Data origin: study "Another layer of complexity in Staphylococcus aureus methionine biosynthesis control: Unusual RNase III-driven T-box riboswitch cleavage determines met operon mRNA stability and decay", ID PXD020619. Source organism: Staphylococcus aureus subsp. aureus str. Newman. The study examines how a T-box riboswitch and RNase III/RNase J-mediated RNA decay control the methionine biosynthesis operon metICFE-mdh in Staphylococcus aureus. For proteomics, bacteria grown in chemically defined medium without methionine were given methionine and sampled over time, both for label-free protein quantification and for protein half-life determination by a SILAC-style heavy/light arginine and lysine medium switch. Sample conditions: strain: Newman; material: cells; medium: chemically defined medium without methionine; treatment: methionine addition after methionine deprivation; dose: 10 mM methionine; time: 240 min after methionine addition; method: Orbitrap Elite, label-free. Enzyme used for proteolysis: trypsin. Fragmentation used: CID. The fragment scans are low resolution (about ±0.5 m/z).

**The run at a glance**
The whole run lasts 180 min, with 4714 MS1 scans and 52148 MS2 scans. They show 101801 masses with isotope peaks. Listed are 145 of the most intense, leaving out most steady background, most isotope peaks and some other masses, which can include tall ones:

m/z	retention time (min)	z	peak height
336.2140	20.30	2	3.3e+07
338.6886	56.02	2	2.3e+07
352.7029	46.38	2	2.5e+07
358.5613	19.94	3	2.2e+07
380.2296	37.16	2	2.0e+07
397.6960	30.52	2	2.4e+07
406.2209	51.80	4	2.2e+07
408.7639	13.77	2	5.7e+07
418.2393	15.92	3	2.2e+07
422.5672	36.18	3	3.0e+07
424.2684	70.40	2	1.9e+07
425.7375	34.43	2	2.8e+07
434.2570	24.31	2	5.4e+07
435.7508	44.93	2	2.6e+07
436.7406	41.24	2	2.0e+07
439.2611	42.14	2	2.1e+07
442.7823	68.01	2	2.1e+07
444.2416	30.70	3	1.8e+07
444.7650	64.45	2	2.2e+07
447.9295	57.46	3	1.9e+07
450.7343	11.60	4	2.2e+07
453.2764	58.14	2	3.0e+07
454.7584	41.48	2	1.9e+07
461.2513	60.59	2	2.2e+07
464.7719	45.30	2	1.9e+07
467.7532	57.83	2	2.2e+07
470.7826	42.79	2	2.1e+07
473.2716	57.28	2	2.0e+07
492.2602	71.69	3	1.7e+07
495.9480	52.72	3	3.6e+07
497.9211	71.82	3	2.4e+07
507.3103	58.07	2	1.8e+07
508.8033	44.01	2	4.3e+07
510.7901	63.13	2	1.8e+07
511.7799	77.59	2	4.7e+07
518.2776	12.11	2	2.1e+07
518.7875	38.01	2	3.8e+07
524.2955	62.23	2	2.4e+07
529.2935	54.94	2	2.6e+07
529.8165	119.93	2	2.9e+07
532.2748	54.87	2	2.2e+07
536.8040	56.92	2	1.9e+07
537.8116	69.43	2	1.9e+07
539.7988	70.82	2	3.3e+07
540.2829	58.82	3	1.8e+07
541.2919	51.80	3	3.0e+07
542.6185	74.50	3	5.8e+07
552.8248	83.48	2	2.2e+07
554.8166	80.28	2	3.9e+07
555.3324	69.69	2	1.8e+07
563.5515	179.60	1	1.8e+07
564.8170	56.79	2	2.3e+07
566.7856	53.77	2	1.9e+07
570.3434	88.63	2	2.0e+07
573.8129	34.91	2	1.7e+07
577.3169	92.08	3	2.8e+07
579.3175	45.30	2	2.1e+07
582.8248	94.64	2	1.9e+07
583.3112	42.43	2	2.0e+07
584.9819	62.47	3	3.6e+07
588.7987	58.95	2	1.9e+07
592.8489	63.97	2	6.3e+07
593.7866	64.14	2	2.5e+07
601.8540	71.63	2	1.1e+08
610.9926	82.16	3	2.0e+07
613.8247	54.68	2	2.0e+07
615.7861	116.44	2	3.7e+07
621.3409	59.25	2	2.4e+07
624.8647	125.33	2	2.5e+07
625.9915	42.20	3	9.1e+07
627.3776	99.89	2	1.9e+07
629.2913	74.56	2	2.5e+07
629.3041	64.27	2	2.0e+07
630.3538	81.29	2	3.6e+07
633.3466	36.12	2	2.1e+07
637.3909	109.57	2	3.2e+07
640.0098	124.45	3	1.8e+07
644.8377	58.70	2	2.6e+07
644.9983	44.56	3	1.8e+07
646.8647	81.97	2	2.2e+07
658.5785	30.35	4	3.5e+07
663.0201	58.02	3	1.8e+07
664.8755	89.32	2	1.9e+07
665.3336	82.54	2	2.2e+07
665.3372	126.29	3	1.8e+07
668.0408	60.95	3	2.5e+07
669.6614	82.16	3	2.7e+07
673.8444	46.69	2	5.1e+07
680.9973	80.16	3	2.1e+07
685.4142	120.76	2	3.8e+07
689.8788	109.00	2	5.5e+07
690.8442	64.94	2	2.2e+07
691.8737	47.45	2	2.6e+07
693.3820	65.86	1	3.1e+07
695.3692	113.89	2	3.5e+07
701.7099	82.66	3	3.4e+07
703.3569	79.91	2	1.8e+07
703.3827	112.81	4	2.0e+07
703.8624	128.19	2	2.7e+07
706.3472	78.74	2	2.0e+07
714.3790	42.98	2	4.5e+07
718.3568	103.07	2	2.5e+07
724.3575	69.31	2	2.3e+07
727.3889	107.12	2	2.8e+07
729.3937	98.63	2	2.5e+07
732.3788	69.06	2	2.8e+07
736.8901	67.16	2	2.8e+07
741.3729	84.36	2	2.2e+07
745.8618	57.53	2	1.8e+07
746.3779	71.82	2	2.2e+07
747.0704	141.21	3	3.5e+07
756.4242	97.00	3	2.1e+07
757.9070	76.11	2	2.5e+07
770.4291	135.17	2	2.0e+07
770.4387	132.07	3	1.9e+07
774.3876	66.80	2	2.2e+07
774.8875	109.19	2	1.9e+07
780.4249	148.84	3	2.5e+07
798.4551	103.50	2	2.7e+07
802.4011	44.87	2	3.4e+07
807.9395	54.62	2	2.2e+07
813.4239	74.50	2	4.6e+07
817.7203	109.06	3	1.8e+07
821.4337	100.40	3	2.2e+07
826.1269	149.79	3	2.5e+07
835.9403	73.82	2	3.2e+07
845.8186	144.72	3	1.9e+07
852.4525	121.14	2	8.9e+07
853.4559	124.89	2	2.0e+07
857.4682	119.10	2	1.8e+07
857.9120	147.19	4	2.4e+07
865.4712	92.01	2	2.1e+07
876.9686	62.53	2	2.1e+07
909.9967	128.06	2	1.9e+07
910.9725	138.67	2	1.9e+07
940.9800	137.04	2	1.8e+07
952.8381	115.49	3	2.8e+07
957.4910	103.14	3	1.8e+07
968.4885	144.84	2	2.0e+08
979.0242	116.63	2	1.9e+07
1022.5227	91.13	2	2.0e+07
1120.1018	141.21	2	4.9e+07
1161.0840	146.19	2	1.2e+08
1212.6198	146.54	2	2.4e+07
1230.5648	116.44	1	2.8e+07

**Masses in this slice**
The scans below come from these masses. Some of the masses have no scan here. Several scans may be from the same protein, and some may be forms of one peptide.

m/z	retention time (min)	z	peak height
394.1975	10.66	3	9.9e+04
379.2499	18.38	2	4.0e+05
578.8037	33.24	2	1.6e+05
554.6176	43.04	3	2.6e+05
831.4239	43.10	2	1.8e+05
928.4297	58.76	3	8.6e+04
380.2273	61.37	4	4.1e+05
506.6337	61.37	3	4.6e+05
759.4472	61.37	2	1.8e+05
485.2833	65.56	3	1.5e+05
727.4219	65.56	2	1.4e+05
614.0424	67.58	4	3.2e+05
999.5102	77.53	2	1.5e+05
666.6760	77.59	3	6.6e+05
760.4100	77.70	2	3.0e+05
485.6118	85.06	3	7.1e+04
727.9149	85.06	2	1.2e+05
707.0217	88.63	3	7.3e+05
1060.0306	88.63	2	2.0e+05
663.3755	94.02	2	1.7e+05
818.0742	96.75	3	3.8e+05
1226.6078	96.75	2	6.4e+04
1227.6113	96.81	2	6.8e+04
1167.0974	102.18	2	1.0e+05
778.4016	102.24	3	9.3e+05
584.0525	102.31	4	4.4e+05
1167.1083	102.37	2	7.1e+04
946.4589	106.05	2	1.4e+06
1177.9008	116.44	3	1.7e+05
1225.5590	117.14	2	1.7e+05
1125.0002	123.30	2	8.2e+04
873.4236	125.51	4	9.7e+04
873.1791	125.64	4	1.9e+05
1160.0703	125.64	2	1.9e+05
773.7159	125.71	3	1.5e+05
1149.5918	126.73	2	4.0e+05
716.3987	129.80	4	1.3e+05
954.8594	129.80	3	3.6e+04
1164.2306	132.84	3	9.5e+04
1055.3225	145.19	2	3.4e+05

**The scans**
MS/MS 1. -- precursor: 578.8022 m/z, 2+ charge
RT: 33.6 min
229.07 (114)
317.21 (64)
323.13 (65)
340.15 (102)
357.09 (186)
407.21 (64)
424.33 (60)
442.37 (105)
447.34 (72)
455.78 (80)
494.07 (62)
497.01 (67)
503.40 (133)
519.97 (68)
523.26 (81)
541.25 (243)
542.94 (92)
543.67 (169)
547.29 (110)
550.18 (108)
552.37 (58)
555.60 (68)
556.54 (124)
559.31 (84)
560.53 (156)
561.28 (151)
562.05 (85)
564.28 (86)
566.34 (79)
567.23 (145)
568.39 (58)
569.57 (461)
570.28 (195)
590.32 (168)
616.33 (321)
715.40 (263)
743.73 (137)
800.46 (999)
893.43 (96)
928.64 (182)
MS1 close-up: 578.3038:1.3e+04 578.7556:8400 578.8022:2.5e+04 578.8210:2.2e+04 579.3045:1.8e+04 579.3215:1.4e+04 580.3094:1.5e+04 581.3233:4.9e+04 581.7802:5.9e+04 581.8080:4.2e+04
ID: [Carbamidomethyl]-GNQPLSGELGK
How sure: favoured
Not ruled out: -
Fragment ions:
- y3, 317.21
- y5, 503.40
- y6, 590.32
- y8, 800.46
- y9, 928.64
- b2, 229.07
- b3, 357.09
- b5, 567.23
- y9-H2O++, 455.78
- b3-NH3, 340.15
- b5-NH3, 550.18
- p-H2O++, 569.57
- b5 isotope, 568.39

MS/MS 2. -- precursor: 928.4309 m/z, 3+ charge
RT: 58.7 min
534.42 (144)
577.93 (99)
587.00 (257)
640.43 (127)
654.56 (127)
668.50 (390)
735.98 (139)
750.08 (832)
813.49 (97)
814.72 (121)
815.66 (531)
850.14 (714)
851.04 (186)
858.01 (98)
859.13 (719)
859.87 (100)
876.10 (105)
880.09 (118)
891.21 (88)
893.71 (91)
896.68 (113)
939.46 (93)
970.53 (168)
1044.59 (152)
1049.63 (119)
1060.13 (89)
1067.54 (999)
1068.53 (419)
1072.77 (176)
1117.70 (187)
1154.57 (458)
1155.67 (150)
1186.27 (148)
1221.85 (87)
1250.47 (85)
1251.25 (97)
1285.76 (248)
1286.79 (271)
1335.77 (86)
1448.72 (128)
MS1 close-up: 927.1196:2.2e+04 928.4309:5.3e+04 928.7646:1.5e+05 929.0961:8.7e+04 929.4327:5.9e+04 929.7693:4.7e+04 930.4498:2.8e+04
ID: LVEAHDIEHQYYMSPGGTDGGEIHK
How sure: secure
Not ruled out: -
Fragment ions:
- y6, 640.43
- y10, 970.53
- y11, 1067.54
- y11++, 534.42
- y12, 1154.57
- y12++, 577.93
- y13, 1285.76
- y14, 1448.72
- y19++, 1060.13
- y20++, 1117.70
- y21++, 1186.27
- y22++, 1221.85
- y23+++, 858.01
- b9, 1044.59
- b10++, 587.00
- b11++, 668.50
- b12++, 750.08
- b13++, 815.66
- b14++, 859.13
- b19++, 1072.77
- b23++, 1250.47
- b24+++, 880.09
- y11-H2O, 1049.63
- b14-H2O++, 850.14
- y24++ or b11, 1335.77
- y11 isotope, 1068.53
- y12 isotope, 1155.67

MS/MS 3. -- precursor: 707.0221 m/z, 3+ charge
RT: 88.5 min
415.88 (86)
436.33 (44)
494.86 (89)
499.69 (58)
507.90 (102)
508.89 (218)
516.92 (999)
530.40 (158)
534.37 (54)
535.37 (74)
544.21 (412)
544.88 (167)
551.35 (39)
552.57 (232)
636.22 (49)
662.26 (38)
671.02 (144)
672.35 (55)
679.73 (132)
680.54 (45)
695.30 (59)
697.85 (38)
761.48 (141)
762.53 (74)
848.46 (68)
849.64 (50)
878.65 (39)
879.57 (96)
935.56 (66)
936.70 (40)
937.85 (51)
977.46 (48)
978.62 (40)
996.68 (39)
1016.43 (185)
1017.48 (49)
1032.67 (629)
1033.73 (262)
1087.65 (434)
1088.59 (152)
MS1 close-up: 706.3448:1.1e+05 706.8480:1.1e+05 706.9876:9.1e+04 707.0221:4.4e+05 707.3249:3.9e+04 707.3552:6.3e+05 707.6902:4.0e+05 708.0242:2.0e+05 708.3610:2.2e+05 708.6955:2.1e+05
ID: AREYFEGYAPSSPSFALVK
How sure: probable
Not ruled out: -
Fragment ions:
- y7, 761.48
- y8, 848.46
- y9, 935.56
- y10, 1032.67
- y10++, 516.92
- y11++, 552.57
- b8, 1016.43
- b8++, 508.89
- b9, 1087.65
- b9++, 544.21
- b11++, 636.22
- b12++, 679.73
- y10-H2O++, 507.90
- b9-H2O++, 535.37
- b12-H2O++, 671.02
- y7 isotope, 762.53
- y9 isotope, 936.70
- b8 isotope, 1017.48
- y10 isotope, 1033.73
- b9 isotope, 1088.59

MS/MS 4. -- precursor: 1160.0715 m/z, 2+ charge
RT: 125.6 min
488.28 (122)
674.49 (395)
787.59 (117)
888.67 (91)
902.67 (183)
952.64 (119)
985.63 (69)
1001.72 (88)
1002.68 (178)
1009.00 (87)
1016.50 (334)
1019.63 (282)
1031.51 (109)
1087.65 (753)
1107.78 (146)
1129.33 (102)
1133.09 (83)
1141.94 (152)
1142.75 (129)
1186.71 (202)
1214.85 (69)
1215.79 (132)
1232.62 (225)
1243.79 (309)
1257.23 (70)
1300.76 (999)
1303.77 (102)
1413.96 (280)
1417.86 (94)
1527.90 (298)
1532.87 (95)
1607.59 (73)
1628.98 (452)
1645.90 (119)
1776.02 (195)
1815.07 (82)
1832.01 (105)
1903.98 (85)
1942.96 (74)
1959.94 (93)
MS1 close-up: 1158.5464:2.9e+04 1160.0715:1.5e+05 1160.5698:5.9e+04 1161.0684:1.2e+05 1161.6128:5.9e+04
ID: NGMIQFTNLGGVANDIWQGQR
How sure: secure
Not ruled out: -
Fragment ions:
- y4, 488.28
- y5, 674.49
- y6, 787.59
- y7, 902.67
- y8, 1016.50
- y9, 1087.65
- y10, 1186.71
- y11, 1243.79
- y12, 1300.76
- y13, 1413.96
- y14, 1527.90
- y15, 1628.98
- y16, 1776.02
- y17, 1903.98
- y17++, 952.64
- y18++, 1009.00
- b9, 1019.63
- b12, 1232.62
- b13, 1303.77
- b14, 1417.86
- b15, 1532.87
- b16, 1645.90
- b17, 1832.01
- b18, 1959.94
- b9-H2O, 1001.72
- b9-NH3, 1002.68
- b12-H2O, 1214.85
- b12-NH3, 1215.79
- b17-NH3, 1815.07
- b18-NH3, 1942.96
- y16++ or b8-H2O, 888.67

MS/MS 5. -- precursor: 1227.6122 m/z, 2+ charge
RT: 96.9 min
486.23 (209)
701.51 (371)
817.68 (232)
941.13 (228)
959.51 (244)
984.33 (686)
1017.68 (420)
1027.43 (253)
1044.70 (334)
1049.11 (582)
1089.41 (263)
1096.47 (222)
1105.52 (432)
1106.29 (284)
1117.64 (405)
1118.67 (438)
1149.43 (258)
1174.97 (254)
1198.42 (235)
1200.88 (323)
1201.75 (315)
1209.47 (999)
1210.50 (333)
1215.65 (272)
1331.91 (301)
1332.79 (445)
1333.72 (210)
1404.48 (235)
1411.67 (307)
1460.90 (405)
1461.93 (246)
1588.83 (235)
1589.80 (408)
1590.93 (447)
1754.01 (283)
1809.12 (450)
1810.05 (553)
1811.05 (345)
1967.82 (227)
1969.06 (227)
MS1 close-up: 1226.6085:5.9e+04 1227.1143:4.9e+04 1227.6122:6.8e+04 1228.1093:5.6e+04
ID: NEIESAGYEQ[Deamidated]LTTAEDVDKVLK picked at isotope +1
How sure: probable
Not ruled out: -
Fragment ions:
- y10, 1117.64
- y12, 1331.91
- y13, 1460.90
- y14, 1589.80
- y16, 1810.05
- y17++, 941.13
- y18, 1967.82
- y19++, 1049.11
- b4, 486.23
- y6 or b7, 701.51
- b10-NH3 or y20++, 1105.52
- y13 isotope, 1461.93
- y14 isotope, 1590.93
- y16 isotope, 1811.05

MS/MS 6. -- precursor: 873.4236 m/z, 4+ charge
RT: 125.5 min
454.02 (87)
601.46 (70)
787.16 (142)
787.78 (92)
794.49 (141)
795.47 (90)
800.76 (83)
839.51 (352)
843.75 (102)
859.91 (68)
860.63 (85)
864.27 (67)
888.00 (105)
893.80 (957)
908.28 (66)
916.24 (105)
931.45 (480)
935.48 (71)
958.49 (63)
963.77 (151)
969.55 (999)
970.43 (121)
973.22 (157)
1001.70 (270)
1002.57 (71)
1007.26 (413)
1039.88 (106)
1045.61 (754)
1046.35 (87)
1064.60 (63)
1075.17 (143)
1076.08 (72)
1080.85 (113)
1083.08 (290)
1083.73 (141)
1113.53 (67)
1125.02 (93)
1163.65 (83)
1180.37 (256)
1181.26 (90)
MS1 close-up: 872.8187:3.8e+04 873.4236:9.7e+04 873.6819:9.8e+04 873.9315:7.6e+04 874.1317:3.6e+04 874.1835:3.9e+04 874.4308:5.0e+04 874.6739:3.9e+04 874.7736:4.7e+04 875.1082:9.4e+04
ID: ENIDLNIYRPLFGN[Deamidated]GSSPDEWKDEVPSIER
How sure: uncertain
Not ruled out: -
Fragment ions:
- y5, 601.46
- y16++, 916.24
- y21++, 1180.37
- y22+++, 839.51
- y25+++, 969.55
- y26+++, 1007.26
- y27+++, 1045.61
- b15++, 859.91
- b7-H2O, 794.49
- b8-NH3, 958.49
- b9-H2O, 1113.53
- y23+++ or b16-H2O++, 893.80
- b24+++ or y24+++, 931.45
- b7-H2O isotope, 795.47

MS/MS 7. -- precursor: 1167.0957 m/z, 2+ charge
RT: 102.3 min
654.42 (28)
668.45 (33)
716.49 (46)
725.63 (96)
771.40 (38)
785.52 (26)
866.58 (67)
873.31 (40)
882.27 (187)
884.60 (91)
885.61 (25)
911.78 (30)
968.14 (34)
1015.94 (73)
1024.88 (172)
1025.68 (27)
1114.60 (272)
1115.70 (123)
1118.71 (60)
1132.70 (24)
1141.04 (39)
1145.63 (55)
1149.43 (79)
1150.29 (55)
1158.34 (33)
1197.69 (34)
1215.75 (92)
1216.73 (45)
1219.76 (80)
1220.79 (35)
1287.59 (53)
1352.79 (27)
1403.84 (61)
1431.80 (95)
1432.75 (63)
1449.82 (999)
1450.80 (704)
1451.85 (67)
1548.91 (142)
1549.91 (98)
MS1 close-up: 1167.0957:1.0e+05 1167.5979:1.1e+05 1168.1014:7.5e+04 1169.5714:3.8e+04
ID: GIDIGDTIVPHTPFTQLSEHR
How sure: probable
Not ruled out: -
Fragment ions:
- y9, 1114.60
- y10, 1215.75
- y11, 1352.79
- y12, 1449.82
- y12++, 725.63
- y13, 1548.91
- y15++, 882.27
- y17++, 968.14
- y18++, 1024.88
- b8, 785.52
- b9, 884.60
- b11, 1118.71
- b12, 1219.76
- y10-H2O, 1197.69
- y12-H2O, 1431.80
- y12-H2O++, 716.49
- b7-H2O, 654.42
- b9-H2O, 866.58
- p-H2O++, 1158.34
- b9 isotope, 885.61
- y9 isotope, 1115.70
- y10 isotope, 1216.73
- b12 isotope, 1220.79
- y12 isotope, 1450.80
- y13 isotope, 1549.91

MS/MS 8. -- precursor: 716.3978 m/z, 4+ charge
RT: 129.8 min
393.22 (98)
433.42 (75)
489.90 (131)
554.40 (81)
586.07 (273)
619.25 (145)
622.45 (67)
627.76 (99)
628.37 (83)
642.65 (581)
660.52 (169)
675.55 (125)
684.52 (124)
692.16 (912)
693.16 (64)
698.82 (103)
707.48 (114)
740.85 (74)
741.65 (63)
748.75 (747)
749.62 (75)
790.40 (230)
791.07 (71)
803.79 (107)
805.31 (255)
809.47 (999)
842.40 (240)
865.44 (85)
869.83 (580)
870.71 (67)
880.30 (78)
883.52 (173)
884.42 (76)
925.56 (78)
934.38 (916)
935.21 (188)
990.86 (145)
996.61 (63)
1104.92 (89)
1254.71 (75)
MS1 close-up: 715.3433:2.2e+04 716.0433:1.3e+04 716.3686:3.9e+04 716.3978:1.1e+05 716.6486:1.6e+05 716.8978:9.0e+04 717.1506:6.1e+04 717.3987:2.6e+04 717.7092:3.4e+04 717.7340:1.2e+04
ID: QPIVGC[Carbamidomethyl]NNLEELLVLNAIHIPLHAGK
How sure: secure
Not ruled out: -
Fragment ions:
- y6, 622.45
- y11++, 586.07
- y12++, 642.65
- y13++, 692.16
- y14++, 748.75
- y15++, 805.31
- y16++, 869.83
- y17++, 934.38
- y18++, 990.86
- y19+++, 698.82
- y20++, 1104.92
- y22+++, 809.47
- y23+++, 842.40
- b8, 883.52
- b9, 996.61
- b11, 1254.71
- b11++, 627.76
- b12++, 684.52
- b13++, 740.85
- b8-H2O, 865.44
- b14++ or y21+++, 790.40
- b8 isotope, 884.42

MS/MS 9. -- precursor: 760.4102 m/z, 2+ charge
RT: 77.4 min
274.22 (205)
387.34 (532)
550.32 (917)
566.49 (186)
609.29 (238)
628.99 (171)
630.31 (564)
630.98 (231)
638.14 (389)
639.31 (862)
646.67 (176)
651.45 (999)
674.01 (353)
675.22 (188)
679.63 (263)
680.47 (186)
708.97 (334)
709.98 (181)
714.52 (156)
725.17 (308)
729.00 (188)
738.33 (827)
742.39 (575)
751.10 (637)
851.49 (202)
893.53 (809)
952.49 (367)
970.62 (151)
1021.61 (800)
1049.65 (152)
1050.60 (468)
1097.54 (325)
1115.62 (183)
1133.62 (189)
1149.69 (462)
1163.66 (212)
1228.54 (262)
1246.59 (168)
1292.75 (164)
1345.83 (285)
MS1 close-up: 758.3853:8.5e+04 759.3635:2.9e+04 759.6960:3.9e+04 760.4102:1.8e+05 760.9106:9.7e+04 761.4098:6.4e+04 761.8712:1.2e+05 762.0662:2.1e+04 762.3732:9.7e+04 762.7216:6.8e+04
ID: EIQQQELTYIVR
How sure: secure
Not ruled out: -
Fragment ions:
- y2, 274.22
- y3, 387.34
- y4, 550.32
- y5, 651.45
- y7, 893.53
- y8, 1021.61
- y9, 1149.69
- y10++, 639.31
- b8, 970.62
- b9, 1133.62
- b10, 1246.59
- b11, 1345.83
- y9-H2O++, 566.49
- b5-H2O, 609.29
- b7-H2O, 851.49
- b8-H2O, 952.49
- b9-H2O, 1115.62
- p-H2O++, 751.10

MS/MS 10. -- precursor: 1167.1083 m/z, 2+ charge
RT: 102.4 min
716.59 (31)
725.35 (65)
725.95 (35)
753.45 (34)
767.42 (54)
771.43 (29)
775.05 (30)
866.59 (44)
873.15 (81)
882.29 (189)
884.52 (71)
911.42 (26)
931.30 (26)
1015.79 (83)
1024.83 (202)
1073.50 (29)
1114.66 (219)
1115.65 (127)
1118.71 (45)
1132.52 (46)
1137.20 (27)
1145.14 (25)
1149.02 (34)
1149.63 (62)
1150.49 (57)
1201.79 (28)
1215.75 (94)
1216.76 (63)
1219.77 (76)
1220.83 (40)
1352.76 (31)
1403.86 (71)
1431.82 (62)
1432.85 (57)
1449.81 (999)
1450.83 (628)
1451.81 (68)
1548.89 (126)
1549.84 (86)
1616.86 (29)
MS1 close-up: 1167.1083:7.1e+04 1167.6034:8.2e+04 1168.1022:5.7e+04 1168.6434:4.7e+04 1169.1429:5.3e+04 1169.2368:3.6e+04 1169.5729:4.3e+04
Same precursor as scan 7 and at about the same time. Shared peaks include that scan's y9, y10, y11, y12, y12++, y13, y15++ and y18++.
ID: GIDIGDTIVPHTPFTQLSEHR
How sure: probable
Not ruled out: -
Fragment ions:
- y9, 1114.66
- y10, 1215.75
- y11, 1352.76
- y12, 1449.81
- y12++, 725.35
- y13, 1548.89
- y13++, 775.05
- y15++, 882.29
- y18++, 1024.83
- b9, 884.52
- b11, 1118.71
- b12, 1219.77
- y12-H2O, 1431.82
- y15-H2O++, 873.15
- y18-H2O++, 1015.79
- b8-H2O, 767.42
- b9-H2O, 866.59
- b12-H2O, 1201.79
- y9 isotope, 1115.65
- y10 isotope, 1216.76
- b12 isotope, 1220.83
- y12 isotope, 1450.83
- y13 isotope, 1549.84

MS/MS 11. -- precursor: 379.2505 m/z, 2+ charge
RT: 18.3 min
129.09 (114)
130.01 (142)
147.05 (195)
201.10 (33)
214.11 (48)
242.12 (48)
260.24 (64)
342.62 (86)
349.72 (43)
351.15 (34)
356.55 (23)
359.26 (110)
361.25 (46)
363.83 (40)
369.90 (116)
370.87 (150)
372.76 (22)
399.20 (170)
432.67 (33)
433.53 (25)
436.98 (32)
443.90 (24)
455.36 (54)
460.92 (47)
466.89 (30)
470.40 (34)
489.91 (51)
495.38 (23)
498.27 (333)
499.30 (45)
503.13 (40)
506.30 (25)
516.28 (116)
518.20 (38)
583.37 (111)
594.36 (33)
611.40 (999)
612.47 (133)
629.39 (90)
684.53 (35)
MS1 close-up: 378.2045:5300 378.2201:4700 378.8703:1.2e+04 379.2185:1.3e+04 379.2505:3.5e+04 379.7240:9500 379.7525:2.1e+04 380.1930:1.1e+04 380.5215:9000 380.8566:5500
ID: KAQAVIK
How sure: favoured
Not ruled out: -
Fragment ions:
- y1, 147.05
- y2, 260.24
- y3, 359.26
- y6, 629.39
- b4, 399.20
- b5, 498.27
- b6, 611.40
- y1-H2O, 129.09
- y1-NH3, 130.01
- y2-H2O, 242.12
- b6-NH3, 594.36
- a6, 583.37
- b5 isotope, 499.30
- b6 isotope, 612.47

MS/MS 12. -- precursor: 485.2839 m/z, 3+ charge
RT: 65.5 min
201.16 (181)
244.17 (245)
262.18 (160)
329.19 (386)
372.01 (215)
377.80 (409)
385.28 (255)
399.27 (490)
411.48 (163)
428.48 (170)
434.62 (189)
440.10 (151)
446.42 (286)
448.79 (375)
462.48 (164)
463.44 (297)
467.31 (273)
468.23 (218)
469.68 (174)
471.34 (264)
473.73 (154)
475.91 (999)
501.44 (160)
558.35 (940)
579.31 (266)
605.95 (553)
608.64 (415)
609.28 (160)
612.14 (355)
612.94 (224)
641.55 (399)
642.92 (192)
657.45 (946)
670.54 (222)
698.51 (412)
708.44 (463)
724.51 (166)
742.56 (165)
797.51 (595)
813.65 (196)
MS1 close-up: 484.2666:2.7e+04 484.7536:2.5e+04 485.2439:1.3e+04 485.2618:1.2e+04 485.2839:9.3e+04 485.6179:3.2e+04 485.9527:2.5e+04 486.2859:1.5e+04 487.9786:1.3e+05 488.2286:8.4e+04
ID: NGDKIIGVVSNIPK
How sure: secure
Not ruled out: -
Fragment ions:
- y2, 244.17
- y4, 471.34
- y5, 558.35
- y6, 657.45
- y8, 813.65
- y12+++, 428.48
- y13++, 670.54
- b6, 641.55
- b7, 698.51
- b8, 797.51
- b8++, 399.27
- b9++, 448.79
- b12++, 605.95

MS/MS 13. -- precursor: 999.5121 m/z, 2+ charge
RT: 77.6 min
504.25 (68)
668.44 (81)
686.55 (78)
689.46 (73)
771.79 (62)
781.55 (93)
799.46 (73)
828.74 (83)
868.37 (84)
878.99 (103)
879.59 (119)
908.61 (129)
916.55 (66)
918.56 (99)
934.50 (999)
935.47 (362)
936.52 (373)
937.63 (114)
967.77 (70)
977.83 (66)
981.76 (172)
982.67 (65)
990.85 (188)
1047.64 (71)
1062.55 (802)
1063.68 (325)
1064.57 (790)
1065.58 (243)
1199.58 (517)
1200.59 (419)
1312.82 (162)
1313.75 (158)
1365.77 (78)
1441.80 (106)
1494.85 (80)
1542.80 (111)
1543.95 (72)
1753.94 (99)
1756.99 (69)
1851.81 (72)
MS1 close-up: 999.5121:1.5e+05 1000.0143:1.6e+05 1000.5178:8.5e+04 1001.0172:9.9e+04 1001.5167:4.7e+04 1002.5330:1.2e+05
ID: IQTLTELHGAPGFEEEVK
How sure: secure
Not ruled out: -
Fragment ions:
- y4, 504.25
- y8, 934.50
- y10, 1062.55
- y11, 1199.58
- y12, 1312.82
- y13, 1441.80
- y14, 1542.80
- y14++, 771.79
- y15++, 828.74
- y16, 1756.99
- y16++, 878.99
- b6, 686.55
- b7, 799.46
- b8, 936.52
- b10, 1064.57
- b13, 1365.77
- b14, 1494.85
- b17, 1851.81
- y8-H2O, 916.55
- b6-H2O, 668.44
- b7-H2O, 781.55
- b8-H2O, 918.56
- b10-NH3, 1047.64
- a8, 908.61
- p-H2O++, 990.85
- y8 isotope, 935.47
- b8 isotope, 937.63
- y10 isotope, 1063.68
- b10 isotope, 1065.58
- y11 isotope, 1200.59
- y12 isotope, 1313.75
- y14 isotope, 1543.95

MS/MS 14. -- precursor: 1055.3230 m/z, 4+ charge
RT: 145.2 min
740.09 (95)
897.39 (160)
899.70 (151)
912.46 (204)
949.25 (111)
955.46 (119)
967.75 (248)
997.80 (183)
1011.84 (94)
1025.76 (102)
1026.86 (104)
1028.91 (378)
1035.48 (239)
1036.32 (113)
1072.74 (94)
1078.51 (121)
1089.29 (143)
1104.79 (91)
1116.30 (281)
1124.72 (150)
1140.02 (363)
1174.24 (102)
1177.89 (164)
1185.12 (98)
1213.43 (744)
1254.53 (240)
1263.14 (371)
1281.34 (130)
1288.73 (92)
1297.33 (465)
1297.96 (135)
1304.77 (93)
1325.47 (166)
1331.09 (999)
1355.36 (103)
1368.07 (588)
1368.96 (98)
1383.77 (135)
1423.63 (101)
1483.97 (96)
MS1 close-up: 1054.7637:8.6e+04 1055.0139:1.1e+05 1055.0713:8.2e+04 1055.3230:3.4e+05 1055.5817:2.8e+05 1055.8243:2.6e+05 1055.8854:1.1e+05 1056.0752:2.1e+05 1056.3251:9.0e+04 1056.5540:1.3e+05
ID: NLTEDDLAIELKQPIVGC[Carbamidomethyl]NNLEELLVLNAIHIPLHAGK picked at isotope +1
How sure: uncertain
Not ruled out: NLTEDDLAIELKQPIVGC[Carbamidomethyl]NNLEELLVLN[Deamidated]AIHIPLHAGK, outside chance; NLTEDDLAIELKQPIVGC[Carbamidomethyl]N[Deamidated]NLEELLVLNAIHIPLHAGK, outside chance; NLTEDDLAIELKQPIVGC[Carbamidomethyl]NN[Deamidated]LEELLVLNAIHIPLHAGK, outside chance
Fragment ions for the leading candidate:
- y20++, 1104.79
- y21++, 1185.12
- y22++, 1213.43
- y23++, 1263.14
- y25++, 1368.07
- y25+++, 912.46
- y27+++, 997.80
- y28+++, 1035.48
- y29+++, 1078.51
- y30+++, 1116.30
- y31+++, 1140.02
- y35+++, 1297.33
- y36+++, 1331.09

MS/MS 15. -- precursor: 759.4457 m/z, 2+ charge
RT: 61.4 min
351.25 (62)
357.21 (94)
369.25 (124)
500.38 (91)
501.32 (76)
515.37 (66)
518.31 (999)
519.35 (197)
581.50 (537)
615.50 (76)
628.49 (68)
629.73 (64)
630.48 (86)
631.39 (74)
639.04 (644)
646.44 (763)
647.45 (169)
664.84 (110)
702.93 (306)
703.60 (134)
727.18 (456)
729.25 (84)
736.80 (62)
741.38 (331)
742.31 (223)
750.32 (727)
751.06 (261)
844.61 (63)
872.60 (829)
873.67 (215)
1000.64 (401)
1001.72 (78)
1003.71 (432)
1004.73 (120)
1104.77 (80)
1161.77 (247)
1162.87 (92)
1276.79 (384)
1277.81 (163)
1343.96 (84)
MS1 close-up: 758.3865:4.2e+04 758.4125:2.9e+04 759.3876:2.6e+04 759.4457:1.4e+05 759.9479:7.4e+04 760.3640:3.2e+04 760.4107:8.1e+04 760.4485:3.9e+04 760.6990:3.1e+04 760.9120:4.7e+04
ID: IKDGTMILKPVFR
How sure: secure
Not ruled out: -
Fragment ions:
- y4, 518.31
- y5, 646.44
- y7, 872.60
- y8, 1003.71
- y9, 1104.77
- y10, 1161.77
- y10++, 581.50
- y11, 1276.79
- y11++, 639.04
- y12++, 702.93
- b3, 357.21
- b5, 515.37
- b9, 1000.64
- b12, 1343.96
- y4-H2O, 500.38
- b7-H2O, 741.38
- a8, 844.61
- p-H2O++, 750.32
- y4 isotope, 519.35
- y5 isotope, 647.45
- y7 isotope, 873.67
- b9 isotope, 1001.72
- y8 isotope, 1004.73
- y10 isotope, 1162.87
- y11 isotope, 1277.81

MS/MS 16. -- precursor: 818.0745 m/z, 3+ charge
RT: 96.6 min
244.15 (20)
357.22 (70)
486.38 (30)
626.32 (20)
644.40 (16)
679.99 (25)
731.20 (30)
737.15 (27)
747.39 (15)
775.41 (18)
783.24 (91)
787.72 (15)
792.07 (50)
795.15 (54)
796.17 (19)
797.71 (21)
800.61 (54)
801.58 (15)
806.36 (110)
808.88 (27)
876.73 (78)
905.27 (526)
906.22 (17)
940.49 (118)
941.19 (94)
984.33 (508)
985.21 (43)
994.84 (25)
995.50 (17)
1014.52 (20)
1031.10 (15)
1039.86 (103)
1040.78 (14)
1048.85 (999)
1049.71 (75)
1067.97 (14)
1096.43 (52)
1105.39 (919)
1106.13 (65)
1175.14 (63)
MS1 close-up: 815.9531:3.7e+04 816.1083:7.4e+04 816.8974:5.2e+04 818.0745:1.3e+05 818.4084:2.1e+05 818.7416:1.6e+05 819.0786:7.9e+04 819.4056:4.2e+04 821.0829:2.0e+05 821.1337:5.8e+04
ID: NEIESAGYEQLTTAEDVDKVLK
How sure: probable
Not ruled out: -
Fragment ions:
- y14++, 795.15
- y16++, 905.27
- y17++, 940.49
- y18++, 984.33
- y19++, 1048.85
- y20++, 1105.39
- y20+++, 737.15
- b3, 357.22
- b4, 486.38
- b6-H2O, 626.32
- y19-H2O++ or y19-NH3++, 1039.86

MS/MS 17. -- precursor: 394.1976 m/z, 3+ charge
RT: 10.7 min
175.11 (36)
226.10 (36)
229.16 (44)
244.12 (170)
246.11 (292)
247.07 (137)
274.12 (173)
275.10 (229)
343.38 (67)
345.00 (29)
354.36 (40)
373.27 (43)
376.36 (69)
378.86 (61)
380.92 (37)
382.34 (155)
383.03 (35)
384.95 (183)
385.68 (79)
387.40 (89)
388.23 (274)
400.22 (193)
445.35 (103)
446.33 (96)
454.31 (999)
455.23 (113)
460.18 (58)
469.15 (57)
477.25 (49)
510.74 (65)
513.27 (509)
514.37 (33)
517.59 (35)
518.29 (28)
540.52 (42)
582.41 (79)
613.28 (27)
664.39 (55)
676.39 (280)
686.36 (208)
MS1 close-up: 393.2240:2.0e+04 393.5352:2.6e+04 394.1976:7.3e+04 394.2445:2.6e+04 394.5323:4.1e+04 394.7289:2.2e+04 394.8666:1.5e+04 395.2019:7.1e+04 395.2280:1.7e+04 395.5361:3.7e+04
ID: no reliable match

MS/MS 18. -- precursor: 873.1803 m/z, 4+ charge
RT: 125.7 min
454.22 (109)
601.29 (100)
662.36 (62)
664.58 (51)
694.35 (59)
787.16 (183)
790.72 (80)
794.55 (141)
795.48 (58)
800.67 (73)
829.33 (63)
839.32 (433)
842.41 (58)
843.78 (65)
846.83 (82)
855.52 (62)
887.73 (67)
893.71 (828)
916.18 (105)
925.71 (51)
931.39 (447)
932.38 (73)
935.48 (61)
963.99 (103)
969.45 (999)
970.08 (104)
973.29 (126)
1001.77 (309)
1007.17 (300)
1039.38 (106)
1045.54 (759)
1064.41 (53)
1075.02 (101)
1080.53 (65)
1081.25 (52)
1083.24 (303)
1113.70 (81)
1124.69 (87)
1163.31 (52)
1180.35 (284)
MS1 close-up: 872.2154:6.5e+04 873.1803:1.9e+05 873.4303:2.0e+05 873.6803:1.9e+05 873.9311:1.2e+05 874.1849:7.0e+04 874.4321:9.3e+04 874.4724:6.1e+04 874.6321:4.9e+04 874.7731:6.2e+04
ID: ENIDLNIYRPLFGNGSSPDEWKDEVPSIER
How sure: secure
Not ruled out: -
Fragment ions:
- y5, 601.29
- y7, 829.33
- y11++, 694.35
- y13++, 800.67
- y16++, 916.18
- y17++, 973.29
- y18++, 1001.77
- y19++, 1075.02
- y21++, 1180.35
- y21+++, 787.16
- y22+++, 839.32
- y24+++, 931.39
- y25+++, 969.45
- y26+++, 1007.17
- y27+++, 1045.54
- y28+++, 1083.24
- y27-H2O+++, 1039.38
- b4-H2O, 454.22
- b7-H2O, 794.55
- b9-H2O, 1113.70
- y23+++ or b16-H2O++, 893.71
- b25+++ or y17-H2O++, 963.99

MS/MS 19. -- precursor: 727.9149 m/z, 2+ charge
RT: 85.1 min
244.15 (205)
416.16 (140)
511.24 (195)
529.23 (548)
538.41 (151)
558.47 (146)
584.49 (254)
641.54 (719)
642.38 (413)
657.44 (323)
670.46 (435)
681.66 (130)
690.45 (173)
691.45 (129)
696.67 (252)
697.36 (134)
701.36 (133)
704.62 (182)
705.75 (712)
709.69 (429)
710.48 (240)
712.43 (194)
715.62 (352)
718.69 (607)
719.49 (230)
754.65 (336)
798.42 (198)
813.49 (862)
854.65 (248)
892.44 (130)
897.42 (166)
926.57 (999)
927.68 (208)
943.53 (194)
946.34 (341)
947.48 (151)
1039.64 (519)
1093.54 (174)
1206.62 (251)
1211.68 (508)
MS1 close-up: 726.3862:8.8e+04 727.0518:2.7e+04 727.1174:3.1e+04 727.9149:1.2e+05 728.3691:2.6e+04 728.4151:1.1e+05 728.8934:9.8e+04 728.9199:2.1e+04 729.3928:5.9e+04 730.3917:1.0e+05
Compared with scan 12, the neutral mass is about 0.99 Da heavier. Shared peaks include scan 12's y2, y5, y6, y8 and y13++.
ID: N[Deamidated]GDKIIGVVSNIPK
How sure: secure
Not ruled out: -
Fragment ions:
- y2, 244.15
- y5, 558.47
- y6, 657.44
- y8, 813.49
- y9, 926.57
- y10, 1039.64
- y11++, 584.49
- y13++, 670.46
- b4, 416.16
- b5, 529.23
- b8, 798.42
- b9, 897.42
- b12, 1211.68
- b5-H2O, 511.24
- p-H2O++, 718.69
- y9 isotope, 927.68

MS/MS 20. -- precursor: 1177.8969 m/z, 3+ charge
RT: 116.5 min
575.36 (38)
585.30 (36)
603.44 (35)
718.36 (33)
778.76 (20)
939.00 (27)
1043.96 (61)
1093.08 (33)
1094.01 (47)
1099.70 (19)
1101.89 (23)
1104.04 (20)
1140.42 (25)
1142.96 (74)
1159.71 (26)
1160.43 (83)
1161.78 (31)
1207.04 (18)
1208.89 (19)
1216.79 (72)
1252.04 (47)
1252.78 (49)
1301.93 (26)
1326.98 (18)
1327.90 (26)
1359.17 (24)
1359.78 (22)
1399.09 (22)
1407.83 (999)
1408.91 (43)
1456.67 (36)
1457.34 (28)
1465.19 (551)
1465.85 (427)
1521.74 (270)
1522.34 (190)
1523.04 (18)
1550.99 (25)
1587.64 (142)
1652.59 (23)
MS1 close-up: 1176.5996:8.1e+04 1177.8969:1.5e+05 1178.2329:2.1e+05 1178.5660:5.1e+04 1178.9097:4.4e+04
ID: ASAEMIDPDVAFVVDC[Carbamidomethyl]SPAN[Deamidated]DVKGNQPLSGELGK
How sure: favoured
Not ruled out: ASAEMIDPDVAFVVDC[Carbamidomethyl]SPANDVKGN[Deamidated]QPLSGELGK, outside chance
Fragment ions for the leading candidate:
- y11, 1099.70
- y20++, 1043.96
- y22++, 1142.96
- y23++, 1216.79
- y24++, 1252.04
- y25++, 1301.93
- y26++, 1359.17
- y27++, 1407.83
- y27+++, 939.00
- y28++, 1465.19
- y29++, 1521.74
- y30++, 1587.64
- b6, 603.44
- b7, 718.36
- b6-H2O, 585.30

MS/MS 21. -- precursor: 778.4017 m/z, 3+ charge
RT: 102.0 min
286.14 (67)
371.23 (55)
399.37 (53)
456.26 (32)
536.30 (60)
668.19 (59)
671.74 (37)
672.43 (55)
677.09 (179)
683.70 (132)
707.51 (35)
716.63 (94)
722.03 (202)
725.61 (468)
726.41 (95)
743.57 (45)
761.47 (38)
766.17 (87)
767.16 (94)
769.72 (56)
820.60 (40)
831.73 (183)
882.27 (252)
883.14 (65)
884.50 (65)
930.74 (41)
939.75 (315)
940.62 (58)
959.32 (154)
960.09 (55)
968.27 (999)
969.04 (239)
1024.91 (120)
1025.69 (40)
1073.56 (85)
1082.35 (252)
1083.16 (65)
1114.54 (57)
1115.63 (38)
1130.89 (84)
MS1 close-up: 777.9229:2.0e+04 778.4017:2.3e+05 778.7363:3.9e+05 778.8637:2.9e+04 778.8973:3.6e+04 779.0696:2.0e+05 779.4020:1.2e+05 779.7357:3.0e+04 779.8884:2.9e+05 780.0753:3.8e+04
The same neutral mass as scan 7, in a different charge state and at about the same time. Recurring here: scan 7's b9, y9, y12++, y15++, y17++ and y18++.
ID: GIDIGDTIVPHTPFTQLSEHR
How sure: secure
Not ruled out: -
Fragment ions:
- y9, 1114.54
- y11++, 677.09
- y12++, 725.61
- y14++, 831.73
- y15++, 882.27
- y16++, 939.75
- y17++, 968.27
- y18++, 1024.91
- y18+++, 683.70
- y19++, 1082.35
- y19+++, 722.03
- b3, 286.14
- b4, 399.37
- b5, 456.26
- b7, 672.43
- b9, 884.50
- y12-H2O++, 716.63
- y13-H2O++, 766.17
- a4, 371.23
- y17-H2O++ or y17-NH3++, 959.32
- y9 isotope, 1115.63

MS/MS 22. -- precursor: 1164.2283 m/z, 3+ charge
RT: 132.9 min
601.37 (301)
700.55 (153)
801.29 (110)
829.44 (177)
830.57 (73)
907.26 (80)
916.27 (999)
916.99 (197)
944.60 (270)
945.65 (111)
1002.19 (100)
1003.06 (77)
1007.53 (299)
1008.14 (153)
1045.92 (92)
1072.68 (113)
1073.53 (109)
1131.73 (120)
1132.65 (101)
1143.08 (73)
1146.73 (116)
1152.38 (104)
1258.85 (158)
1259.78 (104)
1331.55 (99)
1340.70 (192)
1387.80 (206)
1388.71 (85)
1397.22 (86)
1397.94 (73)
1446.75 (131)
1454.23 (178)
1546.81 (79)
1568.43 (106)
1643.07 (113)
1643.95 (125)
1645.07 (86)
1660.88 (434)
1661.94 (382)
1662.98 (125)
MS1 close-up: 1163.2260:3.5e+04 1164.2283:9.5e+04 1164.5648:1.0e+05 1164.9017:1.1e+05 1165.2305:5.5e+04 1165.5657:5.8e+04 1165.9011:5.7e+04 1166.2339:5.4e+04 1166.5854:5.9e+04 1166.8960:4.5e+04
Relative to scan 18, the neutral mass is about 0.97 Da heavier. Recurring here: that scan's y5, y7, y16++, y18++, y26+++ and y27+++.
ID: ENIDLNIYRPLFGN[Deamidated]GSSPDEWKDEVPSIER
How sure: uncertain
Not ruled out: -
Fragment ions:
- y5, 601.37
- y6, 700.55
- y7, 829.44
- y8, 944.60
- y9, 1072.68
- y11, 1387.80
- y16++, 916.27
- y18++, 1002.19
- y26+++, 1007.53
- y27+++, 1045.92
- b9, 1131.73
- b14, 1660.88
- y16-H2O++, 907.26
- b14-NH3, 1643.95
- y22++ or y10, 1258.85
- y7 isotope, 830.57
- y8 isotope, 945.65
- b9 isotope, 1132.65
- y11 isotope, 1388.71
- b14-NH3 isotope, 1645.07
- b14 isotope, 1661.94

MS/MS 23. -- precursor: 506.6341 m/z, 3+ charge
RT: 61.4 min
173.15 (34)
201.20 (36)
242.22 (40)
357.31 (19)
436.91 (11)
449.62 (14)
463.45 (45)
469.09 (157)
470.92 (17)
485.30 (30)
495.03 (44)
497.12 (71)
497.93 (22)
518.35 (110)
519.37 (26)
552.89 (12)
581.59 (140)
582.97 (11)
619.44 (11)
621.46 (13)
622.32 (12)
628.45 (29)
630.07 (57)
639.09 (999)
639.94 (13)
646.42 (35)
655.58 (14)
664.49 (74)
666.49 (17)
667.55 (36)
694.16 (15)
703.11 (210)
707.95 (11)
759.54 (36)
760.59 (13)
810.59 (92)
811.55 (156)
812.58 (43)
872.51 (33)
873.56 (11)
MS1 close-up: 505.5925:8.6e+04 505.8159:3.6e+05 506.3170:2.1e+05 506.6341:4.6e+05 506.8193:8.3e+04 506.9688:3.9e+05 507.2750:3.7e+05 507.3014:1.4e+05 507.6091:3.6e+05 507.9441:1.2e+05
Same neutral mass as scan 15, at another charge and at about the same time. Shared peaks include scan 15's y4, y10++, y11++ and y12++.
ID: IKDGTMILKPVFR
How sure: secure
Not ruled out: -
Fragment ions:
- y4, 518.35
- y10++, 581.59
- y11++, 639.09
- y12++, 703.11
- y12+++, 469.09
- b2, 242.22
- b8, 872.51
- y11-H2O++, 630.07
- y4 isotope, 519.37
- b8 isotope, 873.56

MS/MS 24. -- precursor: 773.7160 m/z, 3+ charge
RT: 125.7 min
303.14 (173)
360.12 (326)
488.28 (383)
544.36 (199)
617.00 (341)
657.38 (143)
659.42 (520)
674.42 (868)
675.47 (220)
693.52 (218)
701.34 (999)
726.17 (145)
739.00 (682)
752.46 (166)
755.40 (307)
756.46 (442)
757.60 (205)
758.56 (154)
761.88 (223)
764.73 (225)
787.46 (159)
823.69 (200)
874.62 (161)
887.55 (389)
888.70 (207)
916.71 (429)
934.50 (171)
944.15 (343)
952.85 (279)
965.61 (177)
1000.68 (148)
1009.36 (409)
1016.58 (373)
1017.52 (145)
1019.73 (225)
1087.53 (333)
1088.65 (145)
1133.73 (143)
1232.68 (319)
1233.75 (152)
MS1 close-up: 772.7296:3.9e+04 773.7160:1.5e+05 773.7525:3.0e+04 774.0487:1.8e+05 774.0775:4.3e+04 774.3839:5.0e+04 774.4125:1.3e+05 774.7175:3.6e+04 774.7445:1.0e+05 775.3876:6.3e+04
The same neutral mass as scan 4, in a different charge state and at about the same time. Shared peaks include scan 4's b12, y4, y5, y6, y8, y9 and y17++.
ID: NGMIQFTNLGGVANDIWQGQR
How sure: secure
Not ruled out: -
Fragment ions:
- y3, 360.12
- y4, 488.28
- y5, 674.42
- y6, 787.46
- y8, 1016.58
- y9, 1087.53
- y14++, 764.73
- y17++, 952.85
- b5, 544.36
- b11, 1133.73
- b12, 1232.68
- b12++, 617.00
- b16++, 823.69
- b17++, 916.71
- y5-NH3, 657.38
- b3 or y2, 303.14
- y18++ or b19++, 1009.36
- y5 isotope, 675.47
- y8 isotope, 1017.52
- y9 isotope, 1088.65
- b12 isotope, 1233.75

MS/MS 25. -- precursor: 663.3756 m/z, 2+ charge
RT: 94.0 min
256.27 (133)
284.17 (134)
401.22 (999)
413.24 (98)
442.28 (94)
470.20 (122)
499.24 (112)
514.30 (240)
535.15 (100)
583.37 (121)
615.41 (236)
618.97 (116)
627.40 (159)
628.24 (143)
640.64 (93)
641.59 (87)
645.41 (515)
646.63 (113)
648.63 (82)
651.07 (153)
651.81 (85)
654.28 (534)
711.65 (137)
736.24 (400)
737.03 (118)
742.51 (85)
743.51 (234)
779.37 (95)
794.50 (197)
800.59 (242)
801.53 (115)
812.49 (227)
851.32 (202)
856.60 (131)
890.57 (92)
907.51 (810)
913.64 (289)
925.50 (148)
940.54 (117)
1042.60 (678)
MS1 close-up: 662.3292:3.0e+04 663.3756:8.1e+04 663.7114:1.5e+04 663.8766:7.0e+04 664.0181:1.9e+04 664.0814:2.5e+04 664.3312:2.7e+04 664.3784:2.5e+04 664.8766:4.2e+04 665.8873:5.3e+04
ID: [Carbamidomethyl]-ILEGLQTLPER
How sure: favoured
Not ruled out: -
Fragment ions:
- y3, 401.22
- y4, 514.30
- y5, 615.41
- y6, 743.51
- y7, 856.60
- y8, 913.64
- y9, 1042.60
- b2, 284.17
- b3, 413.24
- b4, 470.20
- b5, 583.37
- b7, 812.49
- b8, 925.50
- b7-H2O, 794.50
- b8-H2O, 907.51
- a2, 256.27
- a4, 442.28
- p-H2O++, 654.28

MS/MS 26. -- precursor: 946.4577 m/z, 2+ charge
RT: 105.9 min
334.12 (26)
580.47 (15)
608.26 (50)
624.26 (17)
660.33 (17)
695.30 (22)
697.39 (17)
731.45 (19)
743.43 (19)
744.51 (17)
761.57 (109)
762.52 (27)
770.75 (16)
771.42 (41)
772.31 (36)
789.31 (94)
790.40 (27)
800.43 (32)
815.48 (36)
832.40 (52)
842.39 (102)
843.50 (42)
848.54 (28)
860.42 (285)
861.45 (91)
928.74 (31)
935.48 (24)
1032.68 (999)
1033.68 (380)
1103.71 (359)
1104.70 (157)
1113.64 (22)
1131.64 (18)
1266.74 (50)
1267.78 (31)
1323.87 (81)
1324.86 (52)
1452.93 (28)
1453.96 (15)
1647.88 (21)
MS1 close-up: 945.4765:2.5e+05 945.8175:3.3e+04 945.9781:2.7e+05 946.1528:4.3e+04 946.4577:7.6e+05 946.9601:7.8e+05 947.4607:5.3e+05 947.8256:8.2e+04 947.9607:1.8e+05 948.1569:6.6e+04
Against scan 3, this peptide measures about 227.14 Da lighter. The peaks in common include that scan's y7, y8, y9 and y10. Moved by the same mass: that scan's b8 to 789.31 (b6 here), b9 to 860.42 (b7 here).
ID: EYFEGYAPSSPSFALVK
How sure: secure
Not ruled out: -
Fragment ions:
- y7, 761.57
- y8, 848.54
- y9, 935.48
- y10, 1032.68
- y11, 1103.71
- y12, 1266.74
- y13, 1323.87
- y14, 1452.93
- y15++, 800.43
- b6, 789.31
- b7, 860.42
- b10, 1131.64
- b5-H2O, 608.26
- b6-H2O, 771.42
- b7-H2O, 842.39
- b10-H2O, 1113.64
- a7, 832.40
- y7 isotope, 762.52
- b6 isotope, 790.40
- b7-H2O isotope, 843.50
- b7 isotope, 861.45
- y10 isotope, 1033.68
- y11 isotope, 1104.70
- y12 isotope, 1267.78
- y13 isotope, 1324.86
- y14 isotope, 1453.96

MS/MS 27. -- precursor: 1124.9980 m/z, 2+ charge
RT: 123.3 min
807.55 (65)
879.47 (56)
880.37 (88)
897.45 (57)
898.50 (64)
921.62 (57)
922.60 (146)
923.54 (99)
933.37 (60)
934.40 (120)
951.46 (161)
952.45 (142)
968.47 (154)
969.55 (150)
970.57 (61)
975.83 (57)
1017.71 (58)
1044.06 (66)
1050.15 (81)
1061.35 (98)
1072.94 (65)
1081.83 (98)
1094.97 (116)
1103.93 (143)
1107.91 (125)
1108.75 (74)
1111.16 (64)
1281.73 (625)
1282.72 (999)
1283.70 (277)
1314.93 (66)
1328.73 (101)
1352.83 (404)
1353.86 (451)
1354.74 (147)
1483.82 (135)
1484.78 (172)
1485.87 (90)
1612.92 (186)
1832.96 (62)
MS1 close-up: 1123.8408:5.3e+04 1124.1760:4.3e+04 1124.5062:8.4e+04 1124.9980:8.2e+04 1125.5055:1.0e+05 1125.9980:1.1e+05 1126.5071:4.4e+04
ID: NYMTQQMAPYVDEFIENR
How sure: probable
Not ruled out: -
Fragment ions:
- y6, 807.55
- y7, 922.60
- y10, 1281.73
- y11, 1352.83
- y12, 1483.82
- b7, 897.45
- b8, 968.47
- b7-H2O, 879.47
- b7-NH3, 880.37
- b8-NH3, 951.46
- y7 isotope, 923.54

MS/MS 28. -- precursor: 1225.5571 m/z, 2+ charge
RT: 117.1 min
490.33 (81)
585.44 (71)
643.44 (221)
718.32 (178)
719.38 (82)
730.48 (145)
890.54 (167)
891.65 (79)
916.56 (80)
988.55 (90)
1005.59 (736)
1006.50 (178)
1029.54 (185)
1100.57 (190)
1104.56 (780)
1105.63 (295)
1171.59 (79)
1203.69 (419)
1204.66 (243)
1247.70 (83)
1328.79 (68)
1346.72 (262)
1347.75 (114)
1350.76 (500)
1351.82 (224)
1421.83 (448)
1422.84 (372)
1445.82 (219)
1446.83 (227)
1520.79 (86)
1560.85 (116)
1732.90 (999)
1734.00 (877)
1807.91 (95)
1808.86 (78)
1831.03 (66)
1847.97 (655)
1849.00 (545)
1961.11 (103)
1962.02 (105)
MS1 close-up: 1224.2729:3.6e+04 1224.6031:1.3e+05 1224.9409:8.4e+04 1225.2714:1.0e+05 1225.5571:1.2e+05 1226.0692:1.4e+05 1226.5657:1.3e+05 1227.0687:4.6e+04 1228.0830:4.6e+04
ID: ASAEMIDPDVAFVVDC[Carbamidomethyl]SPANDVK
How sure: probable
Not ruled out: -
Fragment ions:
- y6, 643.44
- y7, 730.48
- y8, 890.54
- y9, 1005.59
- y10, 1104.56
- y11, 1203.69
- y12, 1350.76
- y13, 1421.83
- y14, 1520.79
- y16, 1732.90
- y17, 1847.97
- y18, 1961.11
- b5, 490.33
- b7, 718.32
- b10, 1029.54
- b11, 1100.57
- b12, 1247.70
- b13, 1346.72
- b14, 1445.82
- b15, 1560.85
- b17, 1807.91
- y9-NH3, 988.55
- y17-NH3, 1831.03
- b6-H2O, 585.44
- b13-H2O, 1328.79
- b7 isotope, 719.38
- y8 isotope, 891.65
- y9 isotope, 1006.50
- y10 isotope, 1105.63
- y11 isotope, 1204.66
- b13 isotope, 1347.75
- y12 isotope, 1351.82
- y13 isotope, 1422.84
- b14 isotope, 1446.83
- y16 isotope, 1734.00
- b17 isotope, 1808.86
- y17 isotope, 1849.00
- y18 isotope, 1962.02

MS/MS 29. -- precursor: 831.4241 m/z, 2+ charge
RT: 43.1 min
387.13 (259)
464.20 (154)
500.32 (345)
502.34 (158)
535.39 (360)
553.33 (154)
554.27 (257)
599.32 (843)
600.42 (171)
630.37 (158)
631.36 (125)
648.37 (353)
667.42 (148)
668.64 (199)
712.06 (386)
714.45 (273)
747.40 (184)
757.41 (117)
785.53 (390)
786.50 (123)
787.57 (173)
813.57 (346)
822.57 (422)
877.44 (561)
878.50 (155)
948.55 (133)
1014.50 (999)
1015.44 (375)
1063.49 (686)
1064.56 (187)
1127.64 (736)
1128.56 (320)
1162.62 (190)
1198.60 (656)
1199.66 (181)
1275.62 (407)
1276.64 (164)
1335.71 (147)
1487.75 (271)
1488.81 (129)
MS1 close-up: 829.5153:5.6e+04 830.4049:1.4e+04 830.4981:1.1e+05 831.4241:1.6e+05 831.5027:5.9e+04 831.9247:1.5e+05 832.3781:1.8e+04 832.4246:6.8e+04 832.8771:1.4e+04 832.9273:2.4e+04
ID: PAASHALHYDVLPDR
How sure: secure
Not ruled out: -
Fragment ions:
- y3, 387.13
- y4, 500.32
- y5, 599.32
- y6, 714.45
- y7, 877.44
- y8, 1014.50
- y9, 1127.64
- y10, 1198.60
- y11, 1335.71
- y11++, 668.64
- y12++, 712.06
- y13++, 747.40
- b5, 464.20
- b6, 535.39
- b7, 648.37
- b8, 785.53
- b9, 948.55
- b10, 1063.49
- b11, 1162.62
- b12, 1275.62
- b14, 1487.75
- b7-H2O, 630.37
- a8, 757.41
- p-H2O++, 822.57
- y5 isotope, 600.42
- b8 isotope, 786.50
- y7 isotope, 878.50
- y8 isotope, 1015.44
- b10 isotope, 1064.56
- y9 isotope, 1128.56
- y10 isotope, 1199.66
- b12 isotope, 1276.64
- b14 isotope, 1488.81

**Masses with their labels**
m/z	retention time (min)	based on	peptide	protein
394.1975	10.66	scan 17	not assigned	-
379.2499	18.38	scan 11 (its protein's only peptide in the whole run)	KAQAVIK (uncertain)	Peptide deformylase-like (A0A6B1RQP3), if the peptide is right (rests on one peptide)
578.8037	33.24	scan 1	[Carbamidomethyl]-GNQPLSGELGK (uncertain)	Glutamyl-aminopeptidase (A0A0H3KH34), if the peptide is right
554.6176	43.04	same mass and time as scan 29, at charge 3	PAASHALHYDVLPDR	SAV1514
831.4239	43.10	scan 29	PAASHALHYDVLPDR	SAV1514
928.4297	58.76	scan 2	LVEAHDIEHQYYMSPGGTDGGEIHK	Glutamyl-aminopeptidase (A0A0H3KH34)
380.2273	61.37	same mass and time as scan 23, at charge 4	IKDGTMILKPVFR	Glutamyl-aminopeptidase (A0A0H3KH34)
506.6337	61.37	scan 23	IKDGTMILKPVFR	Glutamyl-aminopeptidase (A0A0H3KH34)
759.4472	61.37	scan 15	IKDGTMILKPVFR	Glutamyl-aminopeptidase (A0A0H3KH34)
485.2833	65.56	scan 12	NGDKIIGVVSNIPK	Glutamyl-aminopeptidase (A0A0H3KH34)
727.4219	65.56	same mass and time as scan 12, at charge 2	NGDKIIGVVSNIPK	Glutamyl-aminopeptidase (A0A0H3KH34)
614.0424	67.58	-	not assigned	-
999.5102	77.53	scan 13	IQTLTELHGAPGFEEEVK	Glutamyl-aminopeptidase (A0A0H3KH34)
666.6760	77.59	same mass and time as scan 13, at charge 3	IQTLTELHGAPGFEEEVK	Glutamyl-aminopeptidase (A0A0H3KH34)
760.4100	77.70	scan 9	EIQQQELTYIVR	trpD
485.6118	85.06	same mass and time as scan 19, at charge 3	N[Deamidated]GDKIIGVVSNIPK	Glutamyl-aminopeptidase (A0A0H3KH34)
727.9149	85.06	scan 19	N[Deamidated]GDKIIGVVSNIPK	Glutamyl-aminopeptidase (A0A0H3KH34)
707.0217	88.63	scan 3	AREYFEGYAPSSPSFALVK	SAV1514
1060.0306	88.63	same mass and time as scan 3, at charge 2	AREYFEGYAPSSPSFALVK	SAV1514
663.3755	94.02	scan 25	[Carbamidomethyl]-ILEGLQTLPER (uncertain)	DinB-like domain-containing protein (A0A0H3KAS7), if the peptide is right
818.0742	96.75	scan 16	NEIESAGYEQLTTAEDVDKVLK	SAV1514
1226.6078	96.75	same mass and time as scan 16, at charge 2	NEIESAGYEQLTTAEDVDKVLK	SAV1514
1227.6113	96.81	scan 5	NEIESAGYEQ[Deamidated]LTTAEDVDKVLK picked at isotope +1	SAV1514
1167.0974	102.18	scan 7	GIDIGDTIVPHTPFTQLSEHR	Glutamyl-aminopeptidase (A0A0H3KH34)
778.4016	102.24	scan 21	GIDIGDTIVPHTPFTQLSEHR	Glutamyl-aminopeptidase (A0A0H3KH34)
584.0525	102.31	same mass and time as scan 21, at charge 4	GIDIGDTIVPHTPFTQLSEHR	Glutamyl-aminopeptidase (A0A0H3KH34)
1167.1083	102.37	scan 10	GIDIGDTIVPHTPFTQLSEHR	Glutamyl-aminopeptidase (A0A0H3KH34)
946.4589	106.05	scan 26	EYFEGYAPSSPSFALVK	SAV1514
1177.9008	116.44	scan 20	ASAEMIDPDVAFVVDC[Carbamidomethyl]SPAN[Deamidated]DVKGNQPLSGELGK (uncertain)	Glutamyl-aminopeptidase (A0A0H3KH34), if the peptide is right
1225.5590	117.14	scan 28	ASAEMIDPDVAFVVDC[Carbamidomethyl]SPANDVK	Glutamyl-aminopeptidase (A0A0H3KH34)
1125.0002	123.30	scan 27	NYMTQQMAPYVDEFIENR	Glutamyl-aminopeptidase (A0A0H3KH34)
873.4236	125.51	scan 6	ENIDLNIYRPLFGN[Deamidated]GSSPDEWKDEVPSIER (uncertain)	DinB-like domain-containing protein (A0A0H3KAS7), if the peptide is right
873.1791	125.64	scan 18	ENIDLNIYRPLFGNGSSPDEWKDEVPSIER	DinB-like domain-containing protein (A0A0H3KAS7)
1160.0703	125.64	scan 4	NGMIQFTNLGGVANDIWQGQR	Glutamyl-aminopeptidase (A0A0H3KH34)
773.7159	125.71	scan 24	NGMIQFTNLGGVANDIWQGQR	Glutamyl-aminopeptidase (A0A0H3KH34)
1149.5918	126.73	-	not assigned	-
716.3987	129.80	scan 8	QPIVGC[Carbamidomethyl]NNLEELLVLNAIHIPLHAGK	DinB-like domain-containing protein (A0A0H3KAS7)
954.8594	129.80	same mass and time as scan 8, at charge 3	QPIVGC[Carbamidomethyl]NNLEELLVLNAIHIPLHAGK	DinB-like domain-containing protein (A0A0H3KAS7)
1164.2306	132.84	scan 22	ENIDLNIYRPLFGN[Deamidated]GSSPDEWKDEVPSIER (uncertain)	DinB-like domain-containing protein (A0A0H3KAS7), if the peptide is right
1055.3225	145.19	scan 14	NLTEDDLAIELKQPIVGC[Carbamidomethyl]NNLEELLVLNAIHIPLHAGK picked at isotope +1 (uncertain)	DinB-like domain-containing protein (A0A0H3KAS7)

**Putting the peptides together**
- Scans 2, 4, 7, 10, 12, 13, 15, 19, 21, 23, 24, 27 and 28: 8 peptides of Glutamyl-aminopeptidase (NWMN_1638, A0A0H3KH34). These scans cover residues 12-47, 84-104, 111-124, 155-175, 223-245, 262-274 and 280-304 of its 358 residues. Scans 1 and 20 may belong here too.
- Scans 3, 5, 16, 26 and 29: 4 peptides of Bacilliredoxin SAV1514 (SAV1514, Q99TX9). These scans cover residues 18-39, 61-75 and 91-109 of its 145 residues.
- Scans 8, 14 and 18: 3 peptides of DinB-like domain-containing protein (NWMN_2591, A0A0H3KAS7). These scans cover residues 62-91 and 105-142 of its 154 residues. Scans 6, 22 and 25 may belong here too.